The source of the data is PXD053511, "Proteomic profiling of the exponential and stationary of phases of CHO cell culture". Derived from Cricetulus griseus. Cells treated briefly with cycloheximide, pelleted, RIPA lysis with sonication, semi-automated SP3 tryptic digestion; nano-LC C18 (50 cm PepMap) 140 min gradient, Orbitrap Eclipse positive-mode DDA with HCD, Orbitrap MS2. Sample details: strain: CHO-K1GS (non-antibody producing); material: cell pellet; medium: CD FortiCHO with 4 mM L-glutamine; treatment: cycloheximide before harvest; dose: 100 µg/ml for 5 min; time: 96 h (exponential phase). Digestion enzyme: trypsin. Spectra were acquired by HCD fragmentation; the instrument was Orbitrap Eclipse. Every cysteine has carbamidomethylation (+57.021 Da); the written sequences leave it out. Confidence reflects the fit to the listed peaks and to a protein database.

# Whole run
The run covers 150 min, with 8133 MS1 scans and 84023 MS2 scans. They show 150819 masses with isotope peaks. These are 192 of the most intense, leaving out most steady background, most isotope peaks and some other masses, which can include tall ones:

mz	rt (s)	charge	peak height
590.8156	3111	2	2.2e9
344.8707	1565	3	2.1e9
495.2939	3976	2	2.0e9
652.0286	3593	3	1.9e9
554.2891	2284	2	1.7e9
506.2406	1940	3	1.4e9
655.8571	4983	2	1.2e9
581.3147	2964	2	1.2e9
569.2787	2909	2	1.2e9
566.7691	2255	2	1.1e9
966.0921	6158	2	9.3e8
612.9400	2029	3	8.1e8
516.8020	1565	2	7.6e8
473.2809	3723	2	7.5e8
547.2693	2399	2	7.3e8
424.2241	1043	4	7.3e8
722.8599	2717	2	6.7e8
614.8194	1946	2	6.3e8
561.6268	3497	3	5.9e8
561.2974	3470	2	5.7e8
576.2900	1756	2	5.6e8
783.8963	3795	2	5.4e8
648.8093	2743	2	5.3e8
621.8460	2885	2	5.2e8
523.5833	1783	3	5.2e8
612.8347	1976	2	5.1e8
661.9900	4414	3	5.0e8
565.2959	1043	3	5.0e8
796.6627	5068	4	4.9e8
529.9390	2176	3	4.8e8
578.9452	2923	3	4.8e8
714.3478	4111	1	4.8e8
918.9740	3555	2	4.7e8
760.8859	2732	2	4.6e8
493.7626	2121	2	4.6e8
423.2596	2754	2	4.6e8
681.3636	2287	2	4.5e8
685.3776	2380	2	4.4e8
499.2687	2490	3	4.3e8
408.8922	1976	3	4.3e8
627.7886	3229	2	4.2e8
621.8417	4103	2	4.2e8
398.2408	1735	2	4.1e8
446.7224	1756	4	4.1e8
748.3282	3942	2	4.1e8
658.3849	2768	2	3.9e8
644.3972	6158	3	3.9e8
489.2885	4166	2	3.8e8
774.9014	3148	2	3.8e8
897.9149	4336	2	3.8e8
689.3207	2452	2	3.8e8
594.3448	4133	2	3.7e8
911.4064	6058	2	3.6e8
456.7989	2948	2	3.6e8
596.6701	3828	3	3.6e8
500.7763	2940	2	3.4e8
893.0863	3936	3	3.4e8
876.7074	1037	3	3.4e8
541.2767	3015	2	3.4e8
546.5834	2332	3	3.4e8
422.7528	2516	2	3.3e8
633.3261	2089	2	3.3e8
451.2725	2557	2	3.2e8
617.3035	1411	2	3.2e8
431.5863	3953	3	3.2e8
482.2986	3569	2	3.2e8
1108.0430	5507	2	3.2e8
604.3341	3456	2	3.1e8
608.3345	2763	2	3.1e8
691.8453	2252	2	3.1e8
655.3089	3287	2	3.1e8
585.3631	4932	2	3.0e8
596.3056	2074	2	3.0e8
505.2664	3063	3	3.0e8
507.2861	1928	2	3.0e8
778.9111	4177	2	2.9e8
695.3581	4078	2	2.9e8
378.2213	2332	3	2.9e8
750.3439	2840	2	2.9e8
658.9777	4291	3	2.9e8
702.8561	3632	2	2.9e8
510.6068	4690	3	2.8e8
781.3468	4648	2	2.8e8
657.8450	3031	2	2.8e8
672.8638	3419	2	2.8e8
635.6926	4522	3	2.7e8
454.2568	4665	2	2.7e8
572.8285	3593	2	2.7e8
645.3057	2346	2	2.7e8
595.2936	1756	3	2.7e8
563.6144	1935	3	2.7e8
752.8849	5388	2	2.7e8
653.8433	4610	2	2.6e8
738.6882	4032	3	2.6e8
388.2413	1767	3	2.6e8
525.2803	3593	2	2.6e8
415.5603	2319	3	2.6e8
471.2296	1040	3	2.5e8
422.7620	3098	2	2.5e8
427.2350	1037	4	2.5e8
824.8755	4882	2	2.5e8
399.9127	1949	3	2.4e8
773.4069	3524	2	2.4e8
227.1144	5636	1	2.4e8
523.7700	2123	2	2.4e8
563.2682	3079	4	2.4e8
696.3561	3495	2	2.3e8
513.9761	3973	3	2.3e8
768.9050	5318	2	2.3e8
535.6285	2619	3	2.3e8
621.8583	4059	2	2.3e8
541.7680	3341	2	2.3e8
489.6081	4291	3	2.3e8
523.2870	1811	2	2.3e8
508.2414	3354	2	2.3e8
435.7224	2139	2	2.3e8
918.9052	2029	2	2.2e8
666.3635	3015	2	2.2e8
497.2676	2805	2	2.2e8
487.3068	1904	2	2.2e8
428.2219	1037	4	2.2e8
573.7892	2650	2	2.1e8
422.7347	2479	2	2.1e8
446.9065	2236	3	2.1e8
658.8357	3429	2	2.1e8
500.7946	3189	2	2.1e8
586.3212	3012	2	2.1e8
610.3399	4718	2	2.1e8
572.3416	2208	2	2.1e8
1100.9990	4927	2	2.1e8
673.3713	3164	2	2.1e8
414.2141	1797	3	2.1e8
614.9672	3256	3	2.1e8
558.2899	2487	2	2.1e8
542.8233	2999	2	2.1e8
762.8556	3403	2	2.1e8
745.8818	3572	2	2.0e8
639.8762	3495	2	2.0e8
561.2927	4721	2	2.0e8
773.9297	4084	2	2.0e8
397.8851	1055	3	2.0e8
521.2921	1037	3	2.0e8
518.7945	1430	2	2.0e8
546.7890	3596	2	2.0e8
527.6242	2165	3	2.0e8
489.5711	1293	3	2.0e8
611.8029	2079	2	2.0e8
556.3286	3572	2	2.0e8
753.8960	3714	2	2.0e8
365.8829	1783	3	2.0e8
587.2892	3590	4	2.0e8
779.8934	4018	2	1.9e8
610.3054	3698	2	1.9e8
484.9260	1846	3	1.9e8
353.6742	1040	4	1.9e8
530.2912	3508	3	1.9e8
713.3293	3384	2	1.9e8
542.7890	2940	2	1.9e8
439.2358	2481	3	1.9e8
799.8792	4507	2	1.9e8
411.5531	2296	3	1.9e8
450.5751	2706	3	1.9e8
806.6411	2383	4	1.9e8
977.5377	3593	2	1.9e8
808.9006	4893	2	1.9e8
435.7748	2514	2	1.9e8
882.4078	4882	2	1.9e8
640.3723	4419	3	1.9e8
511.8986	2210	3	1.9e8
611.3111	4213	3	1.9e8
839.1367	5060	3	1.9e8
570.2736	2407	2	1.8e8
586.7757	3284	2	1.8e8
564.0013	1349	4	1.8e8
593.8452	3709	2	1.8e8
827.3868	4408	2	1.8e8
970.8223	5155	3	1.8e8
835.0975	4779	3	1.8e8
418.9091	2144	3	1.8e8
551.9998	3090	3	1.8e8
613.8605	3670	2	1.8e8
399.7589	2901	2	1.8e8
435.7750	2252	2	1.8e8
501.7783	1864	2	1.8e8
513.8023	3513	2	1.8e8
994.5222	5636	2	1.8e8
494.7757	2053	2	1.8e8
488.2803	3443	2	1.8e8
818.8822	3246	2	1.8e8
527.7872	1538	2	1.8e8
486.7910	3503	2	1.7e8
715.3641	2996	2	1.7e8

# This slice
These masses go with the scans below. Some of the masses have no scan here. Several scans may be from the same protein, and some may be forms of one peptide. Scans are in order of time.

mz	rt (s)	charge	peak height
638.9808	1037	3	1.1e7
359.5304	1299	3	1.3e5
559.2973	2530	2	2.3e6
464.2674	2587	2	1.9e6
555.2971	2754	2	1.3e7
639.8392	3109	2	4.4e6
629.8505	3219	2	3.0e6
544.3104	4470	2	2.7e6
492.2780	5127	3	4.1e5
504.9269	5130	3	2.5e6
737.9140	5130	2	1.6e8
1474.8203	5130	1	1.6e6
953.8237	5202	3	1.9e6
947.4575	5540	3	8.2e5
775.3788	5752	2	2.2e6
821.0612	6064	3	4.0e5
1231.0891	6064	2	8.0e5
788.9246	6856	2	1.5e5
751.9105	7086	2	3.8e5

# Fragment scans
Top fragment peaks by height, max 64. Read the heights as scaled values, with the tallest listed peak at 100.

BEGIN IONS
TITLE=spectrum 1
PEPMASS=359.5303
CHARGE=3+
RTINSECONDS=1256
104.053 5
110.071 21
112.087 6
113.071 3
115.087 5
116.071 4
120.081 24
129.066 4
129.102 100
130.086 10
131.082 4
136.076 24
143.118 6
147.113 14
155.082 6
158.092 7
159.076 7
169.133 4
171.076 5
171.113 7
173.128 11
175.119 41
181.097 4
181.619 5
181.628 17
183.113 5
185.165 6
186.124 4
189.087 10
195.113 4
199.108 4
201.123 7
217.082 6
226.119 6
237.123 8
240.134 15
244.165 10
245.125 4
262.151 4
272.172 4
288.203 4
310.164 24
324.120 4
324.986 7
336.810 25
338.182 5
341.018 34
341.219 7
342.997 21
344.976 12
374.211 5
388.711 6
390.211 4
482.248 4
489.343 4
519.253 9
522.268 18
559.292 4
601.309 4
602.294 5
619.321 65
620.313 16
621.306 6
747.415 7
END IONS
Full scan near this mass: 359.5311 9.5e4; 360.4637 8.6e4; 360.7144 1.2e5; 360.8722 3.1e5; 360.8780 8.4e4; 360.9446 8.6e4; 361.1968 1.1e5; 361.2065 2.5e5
Peak identities: {"R-NH3 immonium": 112.087, "Y immonium": 136.076, "y1-NH3": 158.092, "a2": 173.128, "y1": 175.119, "b2-H2O": 183.113, "b2": 201.123, "y2-NH3": 245.125, "y2": 262.151, "y5(2+)": 310.164, "y6(2+)": 374.211, "y8(2+)": 482.248, "y4": 522.268, "y5-H2O": 601.309, "y5-NH3": 602.294, "y5": 619.321, "y6": 747.415}
Top candidate: LSEKPPYSR, firm

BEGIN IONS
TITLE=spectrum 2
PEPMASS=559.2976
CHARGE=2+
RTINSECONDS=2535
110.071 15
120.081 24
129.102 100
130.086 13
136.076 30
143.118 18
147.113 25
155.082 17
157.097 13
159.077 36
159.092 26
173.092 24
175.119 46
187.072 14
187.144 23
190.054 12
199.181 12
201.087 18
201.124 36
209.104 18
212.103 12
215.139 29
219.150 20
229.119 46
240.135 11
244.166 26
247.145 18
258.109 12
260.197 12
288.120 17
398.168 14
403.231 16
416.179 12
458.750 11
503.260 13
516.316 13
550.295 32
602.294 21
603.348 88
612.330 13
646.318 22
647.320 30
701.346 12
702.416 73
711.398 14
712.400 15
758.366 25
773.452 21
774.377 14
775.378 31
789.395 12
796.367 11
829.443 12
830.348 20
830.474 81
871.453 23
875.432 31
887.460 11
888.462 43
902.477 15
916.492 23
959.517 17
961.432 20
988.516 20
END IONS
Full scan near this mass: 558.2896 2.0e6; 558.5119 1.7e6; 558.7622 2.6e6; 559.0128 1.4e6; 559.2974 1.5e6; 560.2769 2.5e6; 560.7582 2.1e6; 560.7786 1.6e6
Peak identities: {"b2": 159.077, "y1": 175.119, "EGA internal": 258.109, "b3": 288.120, "b5-H2O": 398.168, "y3": 403.231, "b5": 416.179, "y4": 516.316, "precursor-H2O(2+)": 550.295, "y5": 603.348, "y6": 702.416, "y7": 773.452, "y8": 830.474, "y9": 959.517}
Top candidate: TGEGAVSLVER, firm

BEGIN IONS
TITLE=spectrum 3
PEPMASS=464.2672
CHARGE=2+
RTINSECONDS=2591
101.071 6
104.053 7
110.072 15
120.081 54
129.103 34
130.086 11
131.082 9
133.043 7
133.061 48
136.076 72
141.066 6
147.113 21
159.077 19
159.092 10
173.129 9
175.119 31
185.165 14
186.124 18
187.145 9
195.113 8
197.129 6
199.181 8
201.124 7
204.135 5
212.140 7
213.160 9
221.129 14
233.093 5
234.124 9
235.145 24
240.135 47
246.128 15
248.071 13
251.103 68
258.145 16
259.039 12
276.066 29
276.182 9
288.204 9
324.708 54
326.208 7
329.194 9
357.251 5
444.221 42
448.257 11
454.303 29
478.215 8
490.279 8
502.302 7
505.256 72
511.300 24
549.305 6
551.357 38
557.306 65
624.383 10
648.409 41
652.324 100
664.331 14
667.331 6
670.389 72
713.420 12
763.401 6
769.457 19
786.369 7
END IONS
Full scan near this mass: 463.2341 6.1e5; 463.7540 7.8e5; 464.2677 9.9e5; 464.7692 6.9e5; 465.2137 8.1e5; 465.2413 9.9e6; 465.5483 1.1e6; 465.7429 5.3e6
Peak identities: {"a2": 131.082, "b2-H2O": 141.066, "b2": 159.077, "y1": 175.119, "b3-H2O": 240.135, "b3": 258.145, "y3": 329.194, "y4": 444.221, "y5": 557.306, "y6": 670.389, "y7": 769.457}
Top candidate: GTVLLS[Formyl]GPR, good

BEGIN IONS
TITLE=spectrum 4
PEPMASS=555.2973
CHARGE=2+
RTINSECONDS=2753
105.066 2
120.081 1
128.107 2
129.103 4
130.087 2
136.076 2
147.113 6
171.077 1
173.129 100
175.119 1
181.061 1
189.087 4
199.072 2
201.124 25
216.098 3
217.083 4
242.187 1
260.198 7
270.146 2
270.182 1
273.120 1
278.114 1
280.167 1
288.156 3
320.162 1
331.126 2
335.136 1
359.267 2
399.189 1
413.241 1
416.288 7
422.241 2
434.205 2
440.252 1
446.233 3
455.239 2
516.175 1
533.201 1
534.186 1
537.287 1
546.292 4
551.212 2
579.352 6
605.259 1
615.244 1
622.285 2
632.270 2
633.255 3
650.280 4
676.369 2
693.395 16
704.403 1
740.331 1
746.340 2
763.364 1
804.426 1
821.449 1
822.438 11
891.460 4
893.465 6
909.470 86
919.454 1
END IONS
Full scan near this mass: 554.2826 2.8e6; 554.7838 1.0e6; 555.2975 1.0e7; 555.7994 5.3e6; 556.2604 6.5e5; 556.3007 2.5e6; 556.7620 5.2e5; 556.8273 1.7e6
Peak identities: {"y1-H2O": 129.103, "y1-NH3": 130.087, "Y immonium": 136.076, "y1": 147.113, "a2": 173.129, "SE-CO internal": 189.087, "SE-H2O internal": 199.072, "b2": 201.124, "SE internal": 217.083, "y2-H2O": 242.187, "y2": 260.198, "b3-H2O": 270.146, "GVL internal": 270.182, "NY internal": 278.114, "b3": 288.156, "YGV internal": 320.162, "SEN internal": 331.126, "NYG internal": 335.136, "y3": 359.267, "b4-H2O": 399.189, "y4": 416.288, "NYGV internal": 434.205, "y8-H2O(2+)": 446.233, "y8(2+)": 455.239, "precursor-H2O(2+)": 546.292, "y5": 579.352, "y6-NH3": 676.369, "y6": 693.395, "y7-H2O": 804.426, "y7": 822.438, "y8-H2O": 891.460, "y8": 909.470}
Top candidate: SLSENYGVLK, firm

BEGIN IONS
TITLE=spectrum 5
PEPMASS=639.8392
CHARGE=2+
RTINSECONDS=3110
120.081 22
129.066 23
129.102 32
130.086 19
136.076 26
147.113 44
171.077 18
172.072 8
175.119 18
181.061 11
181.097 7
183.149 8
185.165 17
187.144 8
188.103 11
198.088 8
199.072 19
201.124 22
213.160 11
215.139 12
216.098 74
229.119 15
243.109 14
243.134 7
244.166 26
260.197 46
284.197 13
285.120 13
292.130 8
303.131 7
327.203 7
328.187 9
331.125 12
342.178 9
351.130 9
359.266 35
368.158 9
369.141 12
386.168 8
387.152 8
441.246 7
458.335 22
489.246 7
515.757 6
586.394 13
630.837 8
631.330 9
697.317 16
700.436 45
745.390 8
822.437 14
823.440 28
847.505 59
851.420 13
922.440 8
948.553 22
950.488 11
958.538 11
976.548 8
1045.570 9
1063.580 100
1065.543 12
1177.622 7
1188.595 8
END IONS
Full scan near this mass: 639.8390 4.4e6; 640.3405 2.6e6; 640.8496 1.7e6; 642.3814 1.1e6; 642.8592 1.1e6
Peak identities: {"F immonium": 120.081, "y1-H2O": 129.102, "y1-NH3": 130.086, "y1": 147.113, "VL-CO internal": 185.165, "a2": 188.103, "b2-H2O": 198.088, "b2-NH3": 199.072, "VL internal": 213.160, "b2": 216.098, "NQ internal": 243.109, "y2": 260.197, "b3-H2O": 285.120, "b3": 303.131, "QVV internal": 327.203, "NST[Formyl] internal": 331.125, "NQV internal": 342.178, "y3": 359.266, "NQVV internal": 441.246, "y4": 458.335, "FNQV internal": 489.246, "y5": 586.394, "precursor-H2O(2+)": 630.837, "precursor-NH3(2+)": 631.330, "y6": 700.436, "y7": 847.505, "y8-H2O": 958.538, "y8": 976.548, "y9-H2O": 1045.570, "y9": 1063.580, "y10": 1177.622}
Top candidate: TNST[Formyl]FNQVVLK, good; TNS[Formyl]TFNQVVLK, speculative
The fragments leave the site open.

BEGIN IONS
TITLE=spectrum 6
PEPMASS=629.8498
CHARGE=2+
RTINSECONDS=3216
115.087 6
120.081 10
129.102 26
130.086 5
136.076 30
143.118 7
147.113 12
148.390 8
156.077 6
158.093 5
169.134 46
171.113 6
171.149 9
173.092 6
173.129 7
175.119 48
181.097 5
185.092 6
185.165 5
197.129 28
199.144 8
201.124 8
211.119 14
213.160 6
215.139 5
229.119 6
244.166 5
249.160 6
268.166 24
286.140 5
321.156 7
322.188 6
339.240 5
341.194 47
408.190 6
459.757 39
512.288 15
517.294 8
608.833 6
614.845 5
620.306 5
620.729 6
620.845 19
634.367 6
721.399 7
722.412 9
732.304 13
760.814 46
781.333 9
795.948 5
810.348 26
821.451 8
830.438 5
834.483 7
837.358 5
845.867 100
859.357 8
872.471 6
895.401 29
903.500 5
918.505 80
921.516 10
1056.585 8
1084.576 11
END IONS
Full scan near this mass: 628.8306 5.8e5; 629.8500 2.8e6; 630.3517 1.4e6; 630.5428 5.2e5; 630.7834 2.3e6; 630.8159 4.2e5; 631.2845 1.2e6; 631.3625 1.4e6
Peak identities: {"Y immonium": 136.076, "y1-NH3": 158.093, "y1": 175.119, "b2": 185.092, "y2-NH3": 321.156, "b3": 341.194, "y3-NH3": 408.190, "y8(2+)": 459.757, "precursor-H2O(2+)": 620.845, "b6": 634.367, "b7": 721.399, "y7": 821.451, "b8": 834.483, "b9-H2O": 903.500, "y8": 918.505, "b9": 921.516, "a10": 1056.585, "b10": 1084.576}
Top candidate: [Acetyl]-AARPPVSLSYR, firm

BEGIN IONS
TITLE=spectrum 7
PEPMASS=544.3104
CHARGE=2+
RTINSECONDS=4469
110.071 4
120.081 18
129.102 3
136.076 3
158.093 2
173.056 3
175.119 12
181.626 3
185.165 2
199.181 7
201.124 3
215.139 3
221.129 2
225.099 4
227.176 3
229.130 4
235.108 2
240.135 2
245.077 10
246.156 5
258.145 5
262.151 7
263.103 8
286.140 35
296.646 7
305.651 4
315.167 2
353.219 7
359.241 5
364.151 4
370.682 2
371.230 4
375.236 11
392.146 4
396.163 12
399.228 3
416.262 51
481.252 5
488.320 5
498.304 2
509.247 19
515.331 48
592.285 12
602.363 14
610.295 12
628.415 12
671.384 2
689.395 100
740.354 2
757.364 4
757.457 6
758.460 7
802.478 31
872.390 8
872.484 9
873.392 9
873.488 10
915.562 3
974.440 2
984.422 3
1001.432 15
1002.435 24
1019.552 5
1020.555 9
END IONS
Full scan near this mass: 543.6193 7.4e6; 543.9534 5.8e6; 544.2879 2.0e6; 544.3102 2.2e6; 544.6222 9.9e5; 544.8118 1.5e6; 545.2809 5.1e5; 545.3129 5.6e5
Peak identities: {"y1-NH3": 158.093, "y1": 175.119, "a2": 258.145, "y2": 262.151, "b2": 286.140, "a3": 371.230, "b3": 399.228, "y5": 602.363, "y6-H2O": 671.384, "y6": 689.395, "y7": 802.478}
Top candidate: [Acetyl]-KDLSVLQSR, speculative; [Acetyl]-KDSLVLQSR, speculative
These differ by one swap of neighbours.
Probable second peptide in the scan: HSGNITFDEIVGIAR, 3+, precursor 543.62. Ions: b2 225.099, y2 246.156, y3 359.241, b4 396.163, y4 416.262, b5 509.247, y5 515.331, b6 610.295, y6 628.415, b7 757.364, y7 757.457, b8 872.390, y8 872.484, b9 1001.432, y9 1019.552

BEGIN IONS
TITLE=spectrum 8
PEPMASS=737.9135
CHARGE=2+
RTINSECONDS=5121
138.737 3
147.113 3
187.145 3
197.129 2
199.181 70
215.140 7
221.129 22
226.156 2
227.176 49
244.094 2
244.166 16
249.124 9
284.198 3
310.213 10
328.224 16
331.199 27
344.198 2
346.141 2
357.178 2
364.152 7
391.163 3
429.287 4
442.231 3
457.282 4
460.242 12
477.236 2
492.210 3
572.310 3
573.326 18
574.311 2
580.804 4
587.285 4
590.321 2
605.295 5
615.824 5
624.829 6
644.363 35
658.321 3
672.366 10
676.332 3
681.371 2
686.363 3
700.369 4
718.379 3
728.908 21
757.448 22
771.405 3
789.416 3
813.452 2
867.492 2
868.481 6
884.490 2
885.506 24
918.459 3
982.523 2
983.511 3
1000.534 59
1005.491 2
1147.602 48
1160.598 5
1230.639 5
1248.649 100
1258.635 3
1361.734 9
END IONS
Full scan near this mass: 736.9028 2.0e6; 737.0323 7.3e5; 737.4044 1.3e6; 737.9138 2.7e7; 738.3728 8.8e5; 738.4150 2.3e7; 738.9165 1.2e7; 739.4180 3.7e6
Peak identities: {"y1": 147.113, "LT-CO internal": 187.145, "LT-H2O internal": 197.129, "a2": 199.181, "LT internal": 215.140, "TF-CO internal": 221.129, "y2-H2O": 226.156, "b2": 227.176, "DQ internal": 244.094, "y2": 244.166, "TF internal": 249.124, "b3-H2O": 310.213, "b3": 328.224, "y3": 331.199, "TFD-H2O internal": 346.141, "DQL internal": 357.178, "TFD internal": 364.152, "FDQ internal": 391.163, "y4-H2O": 442.231, "b4-H2O": 457.282, "y4": 460.242, "LTFD internal": 477.236, "TFDQ internal": 492.210, "b5-H2O": 572.310, "y5": 573.326, "y10(2+)": 574.311, "b5": 590.321, "y11-H2O(2+)": 615.824, "y11(2+)": 624.829, "y6": 644.363, "y12-H2O(2+)": 672.366, "y12(2+)": 681.371, "b6-H2O": 700.369, "b6": 718.379, "precursor-H2O(2+)": 728.908, "y7": 757.448, "b7-H2O": 813.452, "y8-H2O": 867.492, "y8-NH3": 868.481, "b8-H2O": 884.490, "y8": 885.506, "y9-H2O": 982.523, "y9-NH3": 983.511, "y9": 1000.534, "y10": 1147.602, "y11-H2O": 1230.639, "y11": 1248.649, "y12": 1361.734}
Top candidate: ILTFDQLALESPK, firm

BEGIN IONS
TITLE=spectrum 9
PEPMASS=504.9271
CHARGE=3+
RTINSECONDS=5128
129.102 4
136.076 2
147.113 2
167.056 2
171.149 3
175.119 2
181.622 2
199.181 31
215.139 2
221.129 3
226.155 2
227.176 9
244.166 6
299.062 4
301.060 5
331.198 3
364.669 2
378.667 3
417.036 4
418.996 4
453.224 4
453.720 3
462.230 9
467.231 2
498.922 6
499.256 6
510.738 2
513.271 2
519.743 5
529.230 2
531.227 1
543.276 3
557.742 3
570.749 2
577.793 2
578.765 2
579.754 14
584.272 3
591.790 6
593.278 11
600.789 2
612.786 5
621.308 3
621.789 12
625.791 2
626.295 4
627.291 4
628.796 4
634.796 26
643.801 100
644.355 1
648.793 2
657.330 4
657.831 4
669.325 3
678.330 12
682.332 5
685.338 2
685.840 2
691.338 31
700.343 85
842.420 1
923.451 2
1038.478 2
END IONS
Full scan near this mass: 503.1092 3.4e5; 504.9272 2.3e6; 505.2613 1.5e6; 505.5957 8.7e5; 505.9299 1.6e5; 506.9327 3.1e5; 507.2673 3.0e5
Peak identities: nothing assigned
Top candidate: unknown

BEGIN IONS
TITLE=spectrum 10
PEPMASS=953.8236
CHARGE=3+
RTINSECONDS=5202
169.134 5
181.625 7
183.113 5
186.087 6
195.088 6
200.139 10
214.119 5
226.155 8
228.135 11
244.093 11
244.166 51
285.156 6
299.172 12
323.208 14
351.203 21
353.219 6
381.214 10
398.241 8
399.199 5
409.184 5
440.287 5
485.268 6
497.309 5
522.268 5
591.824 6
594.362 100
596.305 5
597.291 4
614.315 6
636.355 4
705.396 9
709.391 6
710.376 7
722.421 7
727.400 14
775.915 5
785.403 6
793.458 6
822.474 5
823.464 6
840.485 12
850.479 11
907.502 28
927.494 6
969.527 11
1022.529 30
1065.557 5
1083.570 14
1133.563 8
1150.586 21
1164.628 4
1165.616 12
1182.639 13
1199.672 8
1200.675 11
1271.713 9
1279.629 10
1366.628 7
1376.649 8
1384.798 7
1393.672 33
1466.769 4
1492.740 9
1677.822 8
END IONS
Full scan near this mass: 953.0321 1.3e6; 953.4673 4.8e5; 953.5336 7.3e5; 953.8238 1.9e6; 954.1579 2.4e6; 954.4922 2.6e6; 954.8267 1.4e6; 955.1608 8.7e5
Peak identities: {"GQ internal": 186.087, "a2": 200.139, "NV internal": 214.119, "y2-H2O": 226.155, "b2": 228.135, "EN internal": 244.093, "y2": 244.166, "VGQ internal": 285.156, "b3": 299.172, "PGPV internal": 351.203, "b4-NH3": 381.214, "b4": 398.241, "NVGQ internal": 399.199, "y4": 440.287, "b5": 485.268, "y5": 497.309, "y6": 594.362, "b6-H2O": 596.305, "b6-NH3": 597.291, "b6": 614.315, "y7-NH3": 705.396, "b7-H2O": 709.391, "b7-NH3": 710.376, "y7": 722.421, "b7": 727.400, "y8": 793.458, "b8-H2O": 822.474, "b8-NH3": 823.464, "b8": 840.485, "y9": 850.479, "y10": 907.502, "b9": 969.527, "y11": 1022.529, "b10-H2O": 1065.557, "b10": 1083.570, "y12-NH3": 1133.563, "y12": 1150.586, "b11-H2O": 1164.628, "b11-NH3": 1165.616, "b11": 1182.639, "y13": 1279.629, "y14-NH3": 1376.649, "y14": 1393.672, "y15": 1492.740, "y17": 1677.822}
Top candidate: QVAVSELLENVGQVNEQDGGAQPGPVPK, firm

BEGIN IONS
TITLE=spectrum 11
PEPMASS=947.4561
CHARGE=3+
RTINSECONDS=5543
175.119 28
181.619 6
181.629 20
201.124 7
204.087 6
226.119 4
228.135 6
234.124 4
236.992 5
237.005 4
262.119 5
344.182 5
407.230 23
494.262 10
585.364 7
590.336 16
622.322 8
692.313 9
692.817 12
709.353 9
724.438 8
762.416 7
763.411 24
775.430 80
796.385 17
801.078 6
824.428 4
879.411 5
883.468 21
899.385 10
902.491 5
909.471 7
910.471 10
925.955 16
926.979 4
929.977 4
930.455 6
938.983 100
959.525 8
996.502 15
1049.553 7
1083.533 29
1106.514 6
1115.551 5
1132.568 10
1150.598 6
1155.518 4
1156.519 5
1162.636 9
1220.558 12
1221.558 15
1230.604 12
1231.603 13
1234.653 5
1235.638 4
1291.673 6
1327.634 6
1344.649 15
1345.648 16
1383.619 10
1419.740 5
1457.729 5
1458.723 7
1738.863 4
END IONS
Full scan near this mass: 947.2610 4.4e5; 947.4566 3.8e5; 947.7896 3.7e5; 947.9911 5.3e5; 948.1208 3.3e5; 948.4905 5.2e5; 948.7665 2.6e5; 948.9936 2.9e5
Peak identities: {"a2": 201.124, "y3": 407.230, "y4": 494.262, "y6": 622.322, "b12(2+)": 692.313, "b12(2+) isotope": 692.817, "y7": 709.353, "b7": 762.416, "y8": 796.385, "b15(2+)": 879.411, "y9": 909.471, "y10": 996.502, "y11": 1083.533, "b10": 1106.514, "b11": 1220.558, "b11 isotope": 1221.558, "y12": 1230.604, "y12 isotope": 1231.603, "y13": 1344.649, "y13 isotope": 1345.648, "b12": 1383.619, "y14": 1457.729, "y14 isotope": 1458.723}
Top candidate: DLPHSIVDNDNYLNFSSLSSGASPYK, firm

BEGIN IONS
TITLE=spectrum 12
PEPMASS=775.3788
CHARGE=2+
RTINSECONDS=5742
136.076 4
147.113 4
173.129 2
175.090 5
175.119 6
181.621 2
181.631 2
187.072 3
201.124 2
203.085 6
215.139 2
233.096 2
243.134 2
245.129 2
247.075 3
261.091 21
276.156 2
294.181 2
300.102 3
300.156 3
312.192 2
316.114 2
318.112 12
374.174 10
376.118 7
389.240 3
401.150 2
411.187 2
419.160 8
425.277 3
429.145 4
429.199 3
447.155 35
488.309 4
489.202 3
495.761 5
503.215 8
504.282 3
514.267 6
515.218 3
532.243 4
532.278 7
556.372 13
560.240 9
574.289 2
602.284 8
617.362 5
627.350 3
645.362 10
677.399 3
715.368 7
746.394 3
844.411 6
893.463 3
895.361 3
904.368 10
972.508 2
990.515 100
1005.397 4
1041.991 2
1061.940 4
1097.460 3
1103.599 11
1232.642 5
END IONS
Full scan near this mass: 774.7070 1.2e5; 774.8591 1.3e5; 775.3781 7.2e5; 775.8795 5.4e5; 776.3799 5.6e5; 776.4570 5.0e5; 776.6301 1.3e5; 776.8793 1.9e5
Peak identities: {"y1": 147.113, "b2": 187.072, "EI-CO internal": 215.139, "ME-CO internal": 233.096, "EI internal": 243.134, "PF internal": 245.129, "DM internal": 247.075, "ME internal": 261.091, "y2": 276.156, "b3-H2O": 300.102, "b3": 318.112, "MEI internal": 374.174, "DME internal": 376.118, "y3": 389.240, "a4": 419.160, "b4-H2O": 429.145, "b4": 447.155, "y4": 488.309, "DMEI internal": 489.202, "y8(2+)": 495.761, "PFEE internal": 503.215, "a5": 532.243, "b5": 560.240, "PFEEV internal": 602.284, "PFEEVL internal": 715.368, "y6": 746.394, "y7": 893.463, "y8-H2O": 972.508, "y8": 990.515, "y9": 1103.599, "y10": 1232.642}
Top candidate: ADMEIPFEEVLEK, firm

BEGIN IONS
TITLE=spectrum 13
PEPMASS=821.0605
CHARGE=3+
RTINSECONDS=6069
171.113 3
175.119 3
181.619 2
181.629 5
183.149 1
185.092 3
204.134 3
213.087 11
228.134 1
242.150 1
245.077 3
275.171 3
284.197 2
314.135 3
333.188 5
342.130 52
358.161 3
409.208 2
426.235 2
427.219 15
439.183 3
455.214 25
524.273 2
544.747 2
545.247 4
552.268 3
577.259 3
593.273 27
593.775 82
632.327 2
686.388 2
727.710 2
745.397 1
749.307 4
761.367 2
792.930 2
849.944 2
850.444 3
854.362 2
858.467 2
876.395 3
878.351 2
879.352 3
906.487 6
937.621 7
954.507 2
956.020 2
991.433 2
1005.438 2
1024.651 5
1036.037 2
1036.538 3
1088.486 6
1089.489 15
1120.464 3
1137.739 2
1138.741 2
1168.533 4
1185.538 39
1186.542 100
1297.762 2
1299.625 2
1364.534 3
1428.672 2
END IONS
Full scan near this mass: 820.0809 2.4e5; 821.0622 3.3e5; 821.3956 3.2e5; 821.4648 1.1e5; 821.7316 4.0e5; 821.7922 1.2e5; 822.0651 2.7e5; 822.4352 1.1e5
Peak identities: {"b2": 171.113, "y2": 204.134, "y3": 275.171, "b3": 284.197, "y6": 632.327, "y7": 761.367, "y8": 876.395, "y9": 1005.438, "y19(2+)": 1089.489, "y10": 1120.464, "y12": 1364.534}
Top candidate: GIIPTNLFLQDEDEDEDELAGK, good
Probable second peptide in the scan: NAGTCLSPAVIVGLLR, 2+, precursor 820.96. Ions: y1 175.119, y9 937.621, y10 1024.651, y11 1137.739, y12 1297.762

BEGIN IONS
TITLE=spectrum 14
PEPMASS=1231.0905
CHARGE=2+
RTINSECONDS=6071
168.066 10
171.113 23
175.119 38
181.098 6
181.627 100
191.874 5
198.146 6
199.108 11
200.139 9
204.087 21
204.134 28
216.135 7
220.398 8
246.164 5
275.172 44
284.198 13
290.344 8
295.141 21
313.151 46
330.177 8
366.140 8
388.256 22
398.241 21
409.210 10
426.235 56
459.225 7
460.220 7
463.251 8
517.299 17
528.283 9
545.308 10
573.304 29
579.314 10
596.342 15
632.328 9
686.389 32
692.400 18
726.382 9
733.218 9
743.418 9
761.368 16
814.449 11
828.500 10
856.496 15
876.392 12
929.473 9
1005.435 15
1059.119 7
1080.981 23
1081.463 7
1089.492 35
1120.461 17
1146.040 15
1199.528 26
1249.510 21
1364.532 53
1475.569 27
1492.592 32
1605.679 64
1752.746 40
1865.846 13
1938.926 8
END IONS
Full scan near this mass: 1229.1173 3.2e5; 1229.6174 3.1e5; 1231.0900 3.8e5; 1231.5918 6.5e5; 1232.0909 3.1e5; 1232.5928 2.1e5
The same neutral mass as scan 13, at another charge and at about the same time. Recurring here: that scan's y3, y6, y7, y8, y9, y10, y12 and y19(2+).
Peak identities: {"b2": 171.113, "PT-H2O internal": 181.098, "PT internal": 199.108, "y2": 204.134, "y3": 275.172, "b3": 284.198, "PTN-H2O internal": 295.141, "PTN internal": 313.151, "y4": 388.256, "IPTN internal": 426.235, "y5": 517.299, "PTNLF internal": 573.304, "b6-NH3": 579.314, "b6": 596.342, "y6": 632.328, "PTNLFL internal": 686.389, "b7-NH3": 692.400, "y7": 761.368, "a8": 828.500, "b8": 856.496, "y8": 876.392, "y9": 1005.435, "y19-NH3(2+)": 1080.981, "y19(2+)": 1089.492, "y10": 1120.461, "y20(2+)": 1146.040, "y11": 1249.510, "y12": 1364.532, "y13-NH3": 1475.569, "y13": 1492.592, "y14": 1605.679, "y15": 1752.746, "y16": 1865.846}
Top candidate: GIIPTNLFLQDEDEDEDELAGK, firm

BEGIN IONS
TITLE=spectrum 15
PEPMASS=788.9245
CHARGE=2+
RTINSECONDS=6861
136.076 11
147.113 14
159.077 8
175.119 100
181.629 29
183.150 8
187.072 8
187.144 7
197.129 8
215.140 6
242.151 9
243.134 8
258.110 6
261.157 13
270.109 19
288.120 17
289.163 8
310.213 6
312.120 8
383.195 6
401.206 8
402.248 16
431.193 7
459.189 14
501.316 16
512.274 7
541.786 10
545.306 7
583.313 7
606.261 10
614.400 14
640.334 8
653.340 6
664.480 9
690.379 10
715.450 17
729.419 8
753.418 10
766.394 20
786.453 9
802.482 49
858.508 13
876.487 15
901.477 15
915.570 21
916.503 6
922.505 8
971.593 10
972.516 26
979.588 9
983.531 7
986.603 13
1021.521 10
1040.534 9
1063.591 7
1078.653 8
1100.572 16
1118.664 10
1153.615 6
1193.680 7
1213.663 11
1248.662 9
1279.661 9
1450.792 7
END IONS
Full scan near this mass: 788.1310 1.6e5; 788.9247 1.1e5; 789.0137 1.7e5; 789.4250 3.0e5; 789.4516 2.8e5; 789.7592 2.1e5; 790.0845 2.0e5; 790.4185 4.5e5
Peak identities: {"y1": 147.113, "b3": 312.120, "a4": 431.193, "b4": 459.189, "b5": 606.261, "y8": 858.508, "y9": 971.593, "y10": 1118.664}
Top candidate: [Gln->pyro-Glu]-QAEFFLSQQAALLK, good
Probable second peptide in the scan: KPLVIIAEDVDGEALSTLVLNR, 3+, precursor 789.12. Ions: y1 175.119, y2 289.163, y3 402.248, y4 501.316, y5 614.400, b6 664.480, y6 715.450, y7 802.482, y8 915.570, b9 979.588, y9 986.603, b10 1078.653, b11 1193.680, b14 1450.792

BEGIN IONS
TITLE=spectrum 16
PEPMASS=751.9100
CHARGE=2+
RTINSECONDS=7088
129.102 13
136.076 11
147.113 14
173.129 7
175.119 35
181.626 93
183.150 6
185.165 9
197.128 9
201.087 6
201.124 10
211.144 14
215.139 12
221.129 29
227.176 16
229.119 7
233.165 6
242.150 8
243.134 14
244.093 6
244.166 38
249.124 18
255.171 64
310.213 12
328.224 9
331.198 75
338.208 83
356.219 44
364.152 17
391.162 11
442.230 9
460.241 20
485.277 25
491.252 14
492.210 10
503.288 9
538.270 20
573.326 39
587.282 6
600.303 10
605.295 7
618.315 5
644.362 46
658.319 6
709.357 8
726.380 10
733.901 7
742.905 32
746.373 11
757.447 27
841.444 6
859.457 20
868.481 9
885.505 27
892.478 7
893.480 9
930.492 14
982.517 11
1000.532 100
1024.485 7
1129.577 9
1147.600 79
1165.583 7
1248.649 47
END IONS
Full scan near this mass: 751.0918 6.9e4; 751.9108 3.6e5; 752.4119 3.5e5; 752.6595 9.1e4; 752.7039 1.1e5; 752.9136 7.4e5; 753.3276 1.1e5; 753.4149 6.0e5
Compared with scan 8, the neutral mass is about 27.99 Da heavier. Shared peaks include scan 8's y4, y5, y6, y7, y8, y9, y10 and y11. Moved by the same mass: that scan's b2 to 255.171, b3 to 356.219, b5 to 618.315, b6 to 746.373.
Peak identities: {"y1-H2O": 129.102, "y1": 147.113, "LT-H2O internal": 197.128, "LT internal": 215.139, "TF-CO internal": 221.129, "a2": 227.176, "QL internal": 242.150, "LE internal": 243.134, "DQ internal": 244.093, "y2": 244.166, "TF internal": 249.124, "b2": 255.171, "a3": 328.224, "y3": 331.198, "b3-H2O": 338.208, "b3": 356.219, "TFD internal": 364.152, "FDQ internal": 391.162, "y4-H2O": 442.230, "y4": 460.241, "b4-H2O": 485.277, "TFDQ internal": 492.210, "b4": 503.288, "y5": 573.326, "b5-H2O": 600.303, "b5": 618.315, "y6": 644.362, "precursor-H2O(2+)": 742.905, "b6": 746.373, "y7": 757.447, "b7-H2O": 841.444, "b7": 859.457, "y8-NH3": 868.481, "y8": 885.505, "b8": 930.492, "y9-H2O": 982.517, "y9": 1000.532, "y10": 1147.600, "y11": 1248.649}
Top candidate: [Formyl]-ILTFDQLALESPK, good

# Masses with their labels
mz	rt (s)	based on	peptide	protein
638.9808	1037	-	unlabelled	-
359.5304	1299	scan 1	LSEKPPYSR	Pleckstrin homology like domain, family B, member 2 (A0A8C2LM42)
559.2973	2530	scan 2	TGEGAVSLVER	Anapc5
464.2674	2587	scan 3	GTVLLS[Formyl]GPR	Rpl18
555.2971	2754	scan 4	SLSENYGVLK	PRDX2
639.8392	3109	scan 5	TNST[Formyl]FNQVVLK (site uncertain)	Rpl18
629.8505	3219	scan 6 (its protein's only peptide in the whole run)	[Acetyl]-AARPPVSLSYR	Mboat1 (rests on one peptide)
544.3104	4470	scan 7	[Acetyl]-KDLSVLQSR (only a guess)	-
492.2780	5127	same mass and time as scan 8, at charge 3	ILTFDQLALESPK	Rpl18
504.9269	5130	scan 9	unlabelled	-
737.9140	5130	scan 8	ILTFDQLALESPK	Rpl18
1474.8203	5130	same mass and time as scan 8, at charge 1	ILTFDQLALESPK	Rpl18
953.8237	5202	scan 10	QVAVSELLENVGQVNEQDGGAQPGPVPK	Wfs1
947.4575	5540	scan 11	DLPHSIVDNDNYLNFSSLSSGASPYK	Pleckstrin homology like domain, family B, member 2 (A0A8C2LM42)
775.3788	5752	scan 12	ADMEIPFEEVLEK	Wfs1
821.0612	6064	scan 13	GIIPTNLFLQDEDEDEDELAGK	Wfs1
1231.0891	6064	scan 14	GIIPTNLFLQDEDEDEDELAGK	Wfs1
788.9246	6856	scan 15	[Gln->pyro-Glu]-QAEFFLSQQAALLK	Anapc5
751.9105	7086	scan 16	[Formyl]-ILTFDQLALESPK	Rpl18

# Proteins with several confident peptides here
- Scans 1 and 11: 2 peptides of Pleckstrin homology like domain, family B, member 2 (A0A8C2LM42). These scans cover residues 142-150 and 290-315 of its 1304 residues.
- Scans 2 and 15: 2 peptides of Anaphase-promoting complex subunit 5 (Anapc5, A0A8C2LDW9). These scans cover residues 35-45 and 196-209 of its 740 residues.
- Scans 3, 5, 8 and 16: 3 peptides of 60S ribosomal protein L18 isoform X2 (Rpl18, A0A9J7JUB5). These scans cover residues 39-49, 120-132 and 135-143 of its 188 residues.
- Scans 10, 12, 13 and 14: 3 peptides of Wolframin (Wfs1, G3GWD5). These scans cover residues 82-94, 194-221 and 257-278 of its 889 residues.